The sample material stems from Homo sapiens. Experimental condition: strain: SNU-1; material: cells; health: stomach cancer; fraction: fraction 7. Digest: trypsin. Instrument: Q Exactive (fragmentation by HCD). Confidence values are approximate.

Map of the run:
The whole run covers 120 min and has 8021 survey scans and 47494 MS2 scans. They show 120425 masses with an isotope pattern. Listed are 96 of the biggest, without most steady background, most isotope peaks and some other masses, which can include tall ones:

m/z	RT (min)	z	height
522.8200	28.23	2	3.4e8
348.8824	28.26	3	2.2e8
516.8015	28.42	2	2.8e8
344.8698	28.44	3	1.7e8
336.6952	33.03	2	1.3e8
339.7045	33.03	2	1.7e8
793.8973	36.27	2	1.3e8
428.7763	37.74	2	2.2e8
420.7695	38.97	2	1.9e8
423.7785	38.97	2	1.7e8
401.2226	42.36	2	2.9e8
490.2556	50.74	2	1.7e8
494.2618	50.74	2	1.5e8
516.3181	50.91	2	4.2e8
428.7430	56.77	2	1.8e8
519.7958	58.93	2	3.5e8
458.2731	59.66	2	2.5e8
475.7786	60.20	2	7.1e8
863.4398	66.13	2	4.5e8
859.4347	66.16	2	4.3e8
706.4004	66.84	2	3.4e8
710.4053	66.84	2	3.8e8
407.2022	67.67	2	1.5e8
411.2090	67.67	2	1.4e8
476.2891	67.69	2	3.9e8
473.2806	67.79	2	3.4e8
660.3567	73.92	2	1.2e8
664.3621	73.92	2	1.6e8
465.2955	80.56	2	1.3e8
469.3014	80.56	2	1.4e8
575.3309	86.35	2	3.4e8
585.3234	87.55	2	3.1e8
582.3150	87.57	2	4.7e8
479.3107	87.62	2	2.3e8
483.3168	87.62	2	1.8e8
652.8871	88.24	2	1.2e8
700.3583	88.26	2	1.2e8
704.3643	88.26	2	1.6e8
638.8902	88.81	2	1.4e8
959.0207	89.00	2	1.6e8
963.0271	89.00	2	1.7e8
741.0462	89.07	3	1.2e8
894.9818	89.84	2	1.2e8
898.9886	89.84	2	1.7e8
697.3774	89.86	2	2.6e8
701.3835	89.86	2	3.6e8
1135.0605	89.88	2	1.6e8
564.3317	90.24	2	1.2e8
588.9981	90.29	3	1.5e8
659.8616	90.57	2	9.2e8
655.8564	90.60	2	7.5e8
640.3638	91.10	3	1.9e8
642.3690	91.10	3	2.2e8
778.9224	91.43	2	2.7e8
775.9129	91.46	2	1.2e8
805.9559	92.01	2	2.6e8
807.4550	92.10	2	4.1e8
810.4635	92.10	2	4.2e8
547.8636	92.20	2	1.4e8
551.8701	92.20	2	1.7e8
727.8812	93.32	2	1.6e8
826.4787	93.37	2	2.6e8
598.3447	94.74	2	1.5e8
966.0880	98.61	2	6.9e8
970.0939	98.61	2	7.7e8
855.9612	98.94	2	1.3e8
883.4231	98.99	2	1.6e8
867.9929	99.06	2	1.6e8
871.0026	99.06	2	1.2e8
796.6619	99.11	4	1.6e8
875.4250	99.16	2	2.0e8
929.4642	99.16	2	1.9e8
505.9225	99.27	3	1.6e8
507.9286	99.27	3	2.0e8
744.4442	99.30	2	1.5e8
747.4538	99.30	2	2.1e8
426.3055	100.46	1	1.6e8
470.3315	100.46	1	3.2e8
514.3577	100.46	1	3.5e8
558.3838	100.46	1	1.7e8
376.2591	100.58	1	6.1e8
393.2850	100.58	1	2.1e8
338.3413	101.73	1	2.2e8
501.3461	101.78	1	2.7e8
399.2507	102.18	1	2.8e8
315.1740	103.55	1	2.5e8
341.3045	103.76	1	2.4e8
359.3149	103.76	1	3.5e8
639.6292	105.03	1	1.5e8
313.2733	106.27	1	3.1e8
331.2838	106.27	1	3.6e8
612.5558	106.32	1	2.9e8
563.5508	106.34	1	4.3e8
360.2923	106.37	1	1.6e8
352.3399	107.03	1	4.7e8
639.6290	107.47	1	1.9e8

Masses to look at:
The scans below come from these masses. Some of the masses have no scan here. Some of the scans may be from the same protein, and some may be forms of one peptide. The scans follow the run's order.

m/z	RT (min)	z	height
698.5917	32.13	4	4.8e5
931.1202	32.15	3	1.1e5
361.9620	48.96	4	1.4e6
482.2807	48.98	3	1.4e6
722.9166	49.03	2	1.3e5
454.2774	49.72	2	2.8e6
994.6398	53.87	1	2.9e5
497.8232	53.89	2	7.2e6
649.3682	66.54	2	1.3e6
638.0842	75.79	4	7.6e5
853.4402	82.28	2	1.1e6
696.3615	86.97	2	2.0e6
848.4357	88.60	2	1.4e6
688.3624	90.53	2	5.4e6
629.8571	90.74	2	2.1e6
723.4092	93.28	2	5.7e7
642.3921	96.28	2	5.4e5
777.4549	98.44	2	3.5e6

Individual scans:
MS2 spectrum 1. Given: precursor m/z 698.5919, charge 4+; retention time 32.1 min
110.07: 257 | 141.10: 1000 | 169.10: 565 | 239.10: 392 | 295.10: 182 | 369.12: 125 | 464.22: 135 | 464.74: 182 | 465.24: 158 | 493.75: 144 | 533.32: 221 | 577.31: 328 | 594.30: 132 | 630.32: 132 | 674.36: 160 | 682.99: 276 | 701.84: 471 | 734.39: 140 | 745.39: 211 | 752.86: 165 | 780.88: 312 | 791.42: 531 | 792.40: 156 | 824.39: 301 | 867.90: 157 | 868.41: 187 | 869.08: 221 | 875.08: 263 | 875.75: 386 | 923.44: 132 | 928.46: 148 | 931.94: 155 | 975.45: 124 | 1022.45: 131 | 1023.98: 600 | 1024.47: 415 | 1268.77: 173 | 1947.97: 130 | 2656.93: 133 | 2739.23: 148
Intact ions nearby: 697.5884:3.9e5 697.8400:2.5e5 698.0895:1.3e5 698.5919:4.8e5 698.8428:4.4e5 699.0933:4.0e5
Peak identities: 110.07 is immonium H, 141.10 is a2, 169.10 is b2, 464.22 is int. PQTH, 464.74 is y10^2, 493.75 is b10^2, 533.32 is y5, 577.31 is int. PQTHL, 594.30 is y13^2, 674.36 is int. PPQTHL, 682.99 is y24^3, 701.84 is y16^2, 734.39 is y8, 745.39 is b7, 780.88 is y18^2, 791.42 is y9, 824.39 is y19^2, 867.90 is y20^2, 868.41 is y20^2 isotope, 875.08 is y29^3, 923.44 is b21-H2O^2, 928.46 is y10, 931.94 is y22^2, 975.45 is y23^2, 1023.98 is y24^2
What it could be:
#1 APPQTHLPSGASSGTGSASATHGGGSPPGTR[Label:13C(6)] [90%]
From: Large proline-rich protein BAG6 (BAG6, P46379)

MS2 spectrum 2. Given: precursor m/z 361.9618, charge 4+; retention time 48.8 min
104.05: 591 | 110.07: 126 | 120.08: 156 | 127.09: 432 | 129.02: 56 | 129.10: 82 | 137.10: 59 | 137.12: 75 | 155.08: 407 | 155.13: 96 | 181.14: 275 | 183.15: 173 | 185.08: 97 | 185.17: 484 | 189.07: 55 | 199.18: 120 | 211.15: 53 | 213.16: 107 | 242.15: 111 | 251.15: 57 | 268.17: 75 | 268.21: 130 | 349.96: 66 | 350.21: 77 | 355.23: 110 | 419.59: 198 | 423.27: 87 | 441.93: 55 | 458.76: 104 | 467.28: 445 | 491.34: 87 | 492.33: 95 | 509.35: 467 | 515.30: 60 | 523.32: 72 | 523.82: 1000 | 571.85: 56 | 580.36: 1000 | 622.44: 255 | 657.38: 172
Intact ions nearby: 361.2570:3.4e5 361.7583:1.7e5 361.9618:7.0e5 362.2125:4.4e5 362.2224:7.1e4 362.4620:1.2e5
Peak identities: 104.05 is immonium M, 110.07 is immonium H, 127.09 is int. GP-CO, 155.08 is int. GP, 181.14 is y1, 183.15 is int. PL-CO, 189.07 is b2, 211.15 is int. PL, 251.15 is int. HL, 268.17 is int. GPL, 419.59 is y10^3, 423.27 is y3, 458.76 is y7-NH3^2, 467.28 is y7^2, 515.30 is y8-NH3^2, 523.82 is y8^2, 571.85 is y9-NH3^2, 580.36 is y9^2, 657.38 is y5
What it could be:
#1 MGPLINR[Label:13C(6)]PHLER[Label:13C(6)] [99%]
From: 4-trimethylaminobutyraldehyde dehydrogenase (ALDH9A1, P49189)

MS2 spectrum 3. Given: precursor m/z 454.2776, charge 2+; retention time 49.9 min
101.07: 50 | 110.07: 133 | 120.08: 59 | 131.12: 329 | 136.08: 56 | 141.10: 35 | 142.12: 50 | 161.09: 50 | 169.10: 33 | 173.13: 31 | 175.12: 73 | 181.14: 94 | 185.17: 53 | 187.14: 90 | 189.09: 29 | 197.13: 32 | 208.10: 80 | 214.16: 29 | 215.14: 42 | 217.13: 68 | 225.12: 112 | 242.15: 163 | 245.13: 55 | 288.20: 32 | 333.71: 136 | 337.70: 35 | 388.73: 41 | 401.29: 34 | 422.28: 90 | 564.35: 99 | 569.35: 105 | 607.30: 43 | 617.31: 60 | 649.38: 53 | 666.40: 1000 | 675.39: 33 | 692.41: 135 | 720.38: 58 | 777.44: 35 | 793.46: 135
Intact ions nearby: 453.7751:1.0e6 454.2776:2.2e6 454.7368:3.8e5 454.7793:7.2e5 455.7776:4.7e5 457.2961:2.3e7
Peak identities: 101.07 is immonium Q, 120.08 is immonium F, 181.14 is y1, 214.16 is a2, 217.13 is int. PF-CO, 225.12 is b2-NH3, 242.15 is b2, 245.13 is int. PF, 333.71 is y5^2, 422.28 is y3, 569.35 is y4, 649.38 is y5-NH3, 666.40 is y5, 777.44 is y6-NH3
What it could be:
#1 LQPFLQR[Label:13C(6)] [98%]
From: Large proline-rich protein BAG6 (BAG6, P46379)

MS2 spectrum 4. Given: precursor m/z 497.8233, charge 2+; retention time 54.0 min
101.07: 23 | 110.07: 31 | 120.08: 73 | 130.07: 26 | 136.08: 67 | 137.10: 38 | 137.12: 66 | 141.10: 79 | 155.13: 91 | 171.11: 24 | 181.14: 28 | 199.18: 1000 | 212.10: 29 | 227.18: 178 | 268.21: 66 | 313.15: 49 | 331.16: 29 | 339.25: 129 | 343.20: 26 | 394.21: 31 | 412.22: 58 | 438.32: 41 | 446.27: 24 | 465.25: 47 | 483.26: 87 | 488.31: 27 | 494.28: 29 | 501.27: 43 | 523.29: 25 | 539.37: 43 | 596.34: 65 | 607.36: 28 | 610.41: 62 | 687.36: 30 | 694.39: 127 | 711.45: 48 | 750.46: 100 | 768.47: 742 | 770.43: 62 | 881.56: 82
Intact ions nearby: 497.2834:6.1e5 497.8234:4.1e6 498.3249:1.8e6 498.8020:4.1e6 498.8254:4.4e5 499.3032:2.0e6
Peak identities: 137.12 is y1-H2O, 155.13 is y1, 171.11 is int. IG, 199.18 is a2, 227.18 is b2, 268.21 is y2, 331.16 is int. GTAT, 339.25 is y3, 343.20 is int. IGTA, 438.32 is y4, 539.37 is y5, 610.41 is y6, 711.45 is y7, 750.46 is y8-H2O, 768.47 is y8, 881.56 is y9
What it could be:
#1 LIGTATVALK[Label:13C(6)15N(2)] [99%]
From: Myoferlin (MYOF, Q9NZM1)

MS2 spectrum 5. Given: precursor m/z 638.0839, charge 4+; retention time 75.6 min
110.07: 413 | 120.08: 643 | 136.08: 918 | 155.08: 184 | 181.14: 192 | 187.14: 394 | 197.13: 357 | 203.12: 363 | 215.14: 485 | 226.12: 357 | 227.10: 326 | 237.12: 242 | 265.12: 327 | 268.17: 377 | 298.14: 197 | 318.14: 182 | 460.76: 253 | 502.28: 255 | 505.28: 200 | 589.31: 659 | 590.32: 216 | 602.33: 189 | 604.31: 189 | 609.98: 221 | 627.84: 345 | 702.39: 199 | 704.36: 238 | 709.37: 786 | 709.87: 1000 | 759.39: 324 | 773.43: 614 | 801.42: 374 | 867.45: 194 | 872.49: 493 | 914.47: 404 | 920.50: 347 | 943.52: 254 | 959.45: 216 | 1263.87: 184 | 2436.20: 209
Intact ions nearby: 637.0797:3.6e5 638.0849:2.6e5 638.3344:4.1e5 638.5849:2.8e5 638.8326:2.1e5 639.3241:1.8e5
Peak identities: 110.07 is immonium H, 136.08 is immonium Y, 181.14 is y1, 187.14 is a2, 197.13 is b2-H2O, 203.12 is y3^2, 215.14 is b2, 227.10 is int. PE, 237.12 is int. YT-CO, 265.12 is int. YT, 268.17 is b3-H2O, 298.14 is int. PEA, 502.28 is y4, 505.28 is y9^2, 589.31 is y5, 590.32 is y11-H2O^2, 609.98 is y17^3, 627.84 is y12^2, 702.39 is y6, 704.36 is b7-H2O, 709.37 is y13^2, 709.87 is y13^2 isotope, 773.43 is y7, 801.42 is y15^2, 872.49 is y8, 914.47 is y17^2, 2436.20 is y23
What it could be:
#1 LTAYTATPEAIYGTSHVAISPSHR[Label:13C(6)] [99%]
From: Leucine--tRNA ligase, mitochondrial (LARS2, Q15031)

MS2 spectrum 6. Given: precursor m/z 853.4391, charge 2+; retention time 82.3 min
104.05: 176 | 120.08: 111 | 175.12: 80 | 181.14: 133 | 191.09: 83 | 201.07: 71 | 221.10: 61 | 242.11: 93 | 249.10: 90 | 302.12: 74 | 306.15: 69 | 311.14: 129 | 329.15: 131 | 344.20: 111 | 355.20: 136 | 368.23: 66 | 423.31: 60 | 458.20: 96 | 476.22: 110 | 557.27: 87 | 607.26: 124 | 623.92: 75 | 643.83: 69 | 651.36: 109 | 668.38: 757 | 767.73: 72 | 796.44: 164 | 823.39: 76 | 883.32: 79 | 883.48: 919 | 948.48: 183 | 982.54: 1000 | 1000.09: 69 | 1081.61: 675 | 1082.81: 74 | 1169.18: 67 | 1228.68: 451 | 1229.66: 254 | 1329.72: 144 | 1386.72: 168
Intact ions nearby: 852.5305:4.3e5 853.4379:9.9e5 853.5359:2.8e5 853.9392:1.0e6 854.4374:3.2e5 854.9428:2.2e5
Peak identities: 104.05 is immonium M, 120.08 is immonium F, 181.14 is y1, 191.09 is a2, 201.07 is b2-H2O, 302.12 is b3-H2O, 306.15 is int. GTF, 344.20 is y2, 607.26 is b6-H2O, 651.36 is y5-NH3, 668.38 is y5, 796.44 is y6, 823.39 is b8, 883.48 is y7, 982.54 is y8, 1081.61 is y9, 1228.68 is y10, 1329.72 is y11
What it could be:
#1 MSTGTFVVSQPLNYR[Label:13C(6)] [99%]
From: 4-trimethylaminobutyraldehyde dehydrogenase (ALDH9A1, P49189)

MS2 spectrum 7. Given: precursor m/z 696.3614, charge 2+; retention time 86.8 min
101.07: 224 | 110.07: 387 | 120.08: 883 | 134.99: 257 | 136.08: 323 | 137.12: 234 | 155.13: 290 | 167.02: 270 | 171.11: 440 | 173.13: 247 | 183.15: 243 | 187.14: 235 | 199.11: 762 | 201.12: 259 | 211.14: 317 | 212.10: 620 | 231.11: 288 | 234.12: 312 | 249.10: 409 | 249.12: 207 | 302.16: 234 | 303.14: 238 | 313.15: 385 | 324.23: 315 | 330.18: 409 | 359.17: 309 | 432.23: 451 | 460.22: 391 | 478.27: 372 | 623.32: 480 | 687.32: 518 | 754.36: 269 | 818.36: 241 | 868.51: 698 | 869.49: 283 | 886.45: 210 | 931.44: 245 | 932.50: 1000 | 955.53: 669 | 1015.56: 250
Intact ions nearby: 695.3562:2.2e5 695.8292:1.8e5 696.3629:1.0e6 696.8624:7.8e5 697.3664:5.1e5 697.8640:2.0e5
Peak identities: 120.08 is immonium F, 137.12 is y1-H2O, 155.13 is y1, 171.11 is a2, 199.11 is b2, 302.16 is y2, 313.15 is b3, 359.17 is int. PNF, 432.23 is a4, 460.22 is b4, 932.50 is y8
What it could be:
#1 TPNFPSSVLFM[Oxidation]K[Label:13C(6)15N(2)] [60%]
From: Myoferlin (MYOF, Q9NZM1), if the peptide is right

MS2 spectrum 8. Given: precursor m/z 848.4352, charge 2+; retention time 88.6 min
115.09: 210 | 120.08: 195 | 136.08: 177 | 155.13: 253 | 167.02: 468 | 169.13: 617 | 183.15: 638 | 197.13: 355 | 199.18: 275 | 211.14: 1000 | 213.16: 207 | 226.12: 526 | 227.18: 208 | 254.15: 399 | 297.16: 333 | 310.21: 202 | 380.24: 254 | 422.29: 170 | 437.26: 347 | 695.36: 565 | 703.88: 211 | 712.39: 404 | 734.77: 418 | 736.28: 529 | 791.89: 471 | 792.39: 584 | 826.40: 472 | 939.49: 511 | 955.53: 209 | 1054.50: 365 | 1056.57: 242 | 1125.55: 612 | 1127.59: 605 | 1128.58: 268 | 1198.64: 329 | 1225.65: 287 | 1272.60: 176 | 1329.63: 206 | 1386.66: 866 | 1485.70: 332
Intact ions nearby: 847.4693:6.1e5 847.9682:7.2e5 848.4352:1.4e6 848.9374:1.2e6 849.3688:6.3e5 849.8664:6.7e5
Peak identities: 120.08 is immonium F, 155.13 is y1, 169.13 is int. PV-CO, 183.15 is a2, 197.13 is int. PV, 211.14 is b2, 226.12 is int. PQ, 254.15 is int. PVG, 310.21 is b3, 380.24 is y3, 437.26 is y4, 695.36 is y7, 791.89 is y16^2, 792.39 is y16^2 isotope, 826.40 is y8, 939.49 is y9, 1054.50 is y10, 1125.55 is y11, 1272.60 is y12, 1329.63 is y13, 1386.66 is y14, 1485.70 is y15
What it could be:
#1 LPVGGFADLMGSNGPQK[Label:13C(6)15N(2)] [99%]
From: E3 ubiquitin-protein ligase Itchy homolog (ITCH, Q96J02)

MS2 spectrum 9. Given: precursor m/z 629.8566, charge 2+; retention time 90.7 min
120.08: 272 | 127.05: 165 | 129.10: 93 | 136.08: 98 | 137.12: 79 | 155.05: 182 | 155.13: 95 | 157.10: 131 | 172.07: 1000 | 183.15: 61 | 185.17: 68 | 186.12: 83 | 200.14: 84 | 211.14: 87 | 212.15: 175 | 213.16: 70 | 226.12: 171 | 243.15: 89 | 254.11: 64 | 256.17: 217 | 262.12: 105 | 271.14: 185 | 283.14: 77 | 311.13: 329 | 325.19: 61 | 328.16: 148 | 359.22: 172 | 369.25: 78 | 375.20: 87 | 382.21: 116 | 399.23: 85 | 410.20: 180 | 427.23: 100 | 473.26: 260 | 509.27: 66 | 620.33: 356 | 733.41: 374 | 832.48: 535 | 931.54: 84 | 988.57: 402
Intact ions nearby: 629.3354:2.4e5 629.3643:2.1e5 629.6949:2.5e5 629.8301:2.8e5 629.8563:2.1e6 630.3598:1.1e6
Peak identities: 120.08 is immonium F, 129.10 is int. VG-CO, 137.12 is y1-H2O, 155.05 is b2-NH3, 155.13 is y1, 157.10 is int. VG, 172.07 is b2, 185.17 is int. VL-CO, 212.15 is y2, 213.16 is int. VL, 243.15 is a3, 254.11 is b3-NH3, 256.17 is int. VGV, 262.12 is int. FN, 271.14 is b3, 311.13 is b4-NH3, 328.16 is b4, 359.22 is y3, 369.25 is int. GVVL, 375.20 is int. LFN, 399.23 is a5, 410.20 is b5-NH3, 427.23 is b5, 473.26 is y4, 509.27 is b6-NH3, 620.33 is y5, 733.41 is y6, 832.48 is y7, 988.57 is y9
What it could be:
#1 GNVGVVLFNFGK[Label:13C(6)15N(2)] [99%]
From: Deoxyuridine 5'-triphosphate nucleotidohydrolase, mitochondrial (DUT, P33316)

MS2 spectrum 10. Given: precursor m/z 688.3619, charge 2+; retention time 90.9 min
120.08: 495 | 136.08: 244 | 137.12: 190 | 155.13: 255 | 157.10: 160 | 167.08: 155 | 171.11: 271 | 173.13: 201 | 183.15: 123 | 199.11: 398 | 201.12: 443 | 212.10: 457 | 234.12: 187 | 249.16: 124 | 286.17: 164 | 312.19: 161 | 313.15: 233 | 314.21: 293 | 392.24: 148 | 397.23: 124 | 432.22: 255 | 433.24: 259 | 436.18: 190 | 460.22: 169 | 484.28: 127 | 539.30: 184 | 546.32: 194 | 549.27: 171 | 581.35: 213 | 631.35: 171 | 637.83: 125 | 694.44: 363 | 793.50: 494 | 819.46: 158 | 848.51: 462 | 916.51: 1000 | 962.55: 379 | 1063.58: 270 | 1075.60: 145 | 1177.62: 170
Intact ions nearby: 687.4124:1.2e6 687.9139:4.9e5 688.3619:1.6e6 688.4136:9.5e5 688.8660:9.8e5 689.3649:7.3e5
Peak identities: 120.08 is immonium F, 137.12 is y1-H2O, 155.13 is y1, 171.11 is a2, 199.11 is b2, 212.10 is int. PN, 286.17 is y2, 313.15 is b3, 432.22 is a4, 433.24 is y3, 460.22 is b4, 484.28 is int. PSSVL, 546.32 is y4, 631.35 is int. PSSVLF, 637.83 is y11^2, 819.46 is y7, 916.51 is y8, 1063.58 is y9, 1177.62 is y10
What it could be:
#1 TPNFPSSVLFMK[Label:13C(6)15N(2)] [99%]
From: Myoferlin (MYOF, Q9NZM1)

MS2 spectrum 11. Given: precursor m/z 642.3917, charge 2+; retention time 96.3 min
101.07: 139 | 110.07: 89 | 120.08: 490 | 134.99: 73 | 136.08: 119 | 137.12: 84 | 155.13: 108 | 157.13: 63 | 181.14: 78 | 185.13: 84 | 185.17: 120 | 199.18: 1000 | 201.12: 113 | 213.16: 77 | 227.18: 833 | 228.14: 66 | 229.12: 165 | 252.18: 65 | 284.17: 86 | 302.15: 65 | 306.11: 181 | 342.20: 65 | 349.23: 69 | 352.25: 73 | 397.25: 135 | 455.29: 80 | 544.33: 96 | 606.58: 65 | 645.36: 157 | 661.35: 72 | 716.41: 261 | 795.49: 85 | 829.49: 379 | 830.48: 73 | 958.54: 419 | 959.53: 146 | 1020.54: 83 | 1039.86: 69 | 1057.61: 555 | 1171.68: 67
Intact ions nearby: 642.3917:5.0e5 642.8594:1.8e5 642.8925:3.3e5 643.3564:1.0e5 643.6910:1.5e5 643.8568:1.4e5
Peak identities: 120.08 is immonium F, 137.12 is y1-H2O, 155.13 is y1, 157.13 is int. LA-CO, 185.13 is int. LA, 185.17 is int. LV-CO, 199.18 is a2, 201.12 is int. VE-CO, 213.16 is int. LV, 227.18 is b2, 229.12 is int. VE, 284.17 is y2, 342.20 is int. LVE, 397.25 is y3, 455.29 is b4, 544.33 is y4, 645.36 is y5, 716.41 is y6, 829.49 is y7, 958.54 is y8, 1057.61 is y9
What it could be:
#1 ILVELATFLEK[Label:13C(6)15N(2)] [99%]
From: Myoferlin (MYOF, Q9NZM1)

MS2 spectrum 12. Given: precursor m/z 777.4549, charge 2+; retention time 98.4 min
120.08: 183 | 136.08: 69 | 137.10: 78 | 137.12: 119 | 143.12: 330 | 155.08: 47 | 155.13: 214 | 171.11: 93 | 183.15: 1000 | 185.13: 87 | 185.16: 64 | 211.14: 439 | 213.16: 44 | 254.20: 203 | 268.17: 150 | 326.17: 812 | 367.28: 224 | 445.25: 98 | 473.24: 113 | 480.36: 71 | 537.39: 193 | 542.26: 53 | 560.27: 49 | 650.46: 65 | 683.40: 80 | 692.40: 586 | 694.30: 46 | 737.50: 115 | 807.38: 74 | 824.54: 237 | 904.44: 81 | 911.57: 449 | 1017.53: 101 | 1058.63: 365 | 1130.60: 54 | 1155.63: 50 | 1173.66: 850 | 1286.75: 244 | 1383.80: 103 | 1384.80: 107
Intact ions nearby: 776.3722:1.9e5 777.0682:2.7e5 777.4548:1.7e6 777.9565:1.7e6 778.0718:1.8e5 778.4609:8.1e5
Peak identities: 120.08 is immonium F, 137.12 is y1-H2O, 143.12 is a2, 155.13 is y1, 171.11 is b2, 183.15 is int. IP-CO, 185.16 is int. IV-CO, 211.14 is int. IP, 213.16 is int. IV, 254.20 is y2, 268.17 is b3, 326.17 is int. PLD, 367.28 is y3, 473.24 is int. PLDF, 480.36 is y4, 537.39 is y5, 650.46 is y6, 683.40 is y13-H2O^2, 692.40 is y13^2, 737.50 is y7, 824.54 is y8, 904.44 is b9, 911.57 is y9, 1017.53 is b10, 1058.63 is y10, 1173.66 is y11, 1286.75 is y12, 1383.80 is y13, 1384.80 is y13 isotope
What it could be:
#1 GIPLDFSSSLGIIVK[Label:13C(6)15N(2)] [99%]
From: Myoferlin (MYOF, Q9NZM1)

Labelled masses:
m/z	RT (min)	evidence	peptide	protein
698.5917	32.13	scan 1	APPQTHLPSGASSGTGSASATHGGGSPPGTR[Label:13C(6)]	BAG6
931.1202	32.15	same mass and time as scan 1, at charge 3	APPQTHLPSGASSGTGSASATHGGGSPPGTR[Label:13C(6)]	BAG6
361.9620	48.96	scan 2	MGPLINR[Label:13C(6)]PHLER[Label:13C(6)]	ALDH9A1
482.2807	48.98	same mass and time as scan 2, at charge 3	MGPLINR[Label:13C(6)]PHLER[Label:13C(6)]	ALDH9A1
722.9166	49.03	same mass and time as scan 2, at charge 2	MGPLINR[Label:13C(6)]PHLER[Label:13C(6)]	ALDH9A1
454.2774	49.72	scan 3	LQPFLQR[Label:13C(6)]	BAG6
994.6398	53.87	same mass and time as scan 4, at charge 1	LIGTATVALK[Label:13C(6)15N(2)]	MYOF
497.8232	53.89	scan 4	LIGTATVALK[Label:13C(6)15N(2)]	MYOF
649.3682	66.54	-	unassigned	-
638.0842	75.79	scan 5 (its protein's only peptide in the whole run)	LTAYTATPEAIYGTSHVAISPSHR[Label:13C(6)]	LARS2 (rests on one peptide)
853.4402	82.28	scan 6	MSTGTFVVSQPLNYR[Label:13C(6)]	ALDH9A1
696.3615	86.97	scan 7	TPNFPSSVLFM[Oxidation]K[Label:13C(6)15N(2)] (uncertain)	MYOF, if the peptide is right
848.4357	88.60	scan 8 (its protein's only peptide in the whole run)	LPVGGFADLMGSNGPQK[Label:13C(6)15N(2)]	ITCH (rests on one peptide)
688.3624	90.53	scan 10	TPNFPSSVLFMK[Label:13C(6)15N(2)]	MYOF
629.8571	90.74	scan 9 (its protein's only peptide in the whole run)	GNVGVVLFNFGK[Label:13C(6)15N(2)]	DUT (rests on one peptide)
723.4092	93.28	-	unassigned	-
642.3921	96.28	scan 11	ILVELATFLEK[Label:13C(6)15N(2)]	MYOF
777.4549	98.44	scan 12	GIPLDFSSSLGIIVK[Label:13C(6)15N(2)]	MYOF

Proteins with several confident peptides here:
- Scans 1 and 3: 2 peptides of Large proline-rich protein BAG6 (BAG6, P46379). These scans cover residues 88-118 and 290-296 of its 1132 residues.
- Scans 2 and 6: 2 peptides of 4-trimethylaminobutyraldehyde dehydrogenase (ALDH9A1, P49189). These scans cover residues 1-15 and 327-338 of its 494 residues.
- Scans 4, 10, 11 and 12: 4 peptides of Myoferlin (MYOF, Q9NZM1). These scans cover residues 56-70, 80-89, 537-547 and 1349-1360 of its 2061 residues. Scan 7 may belong here too.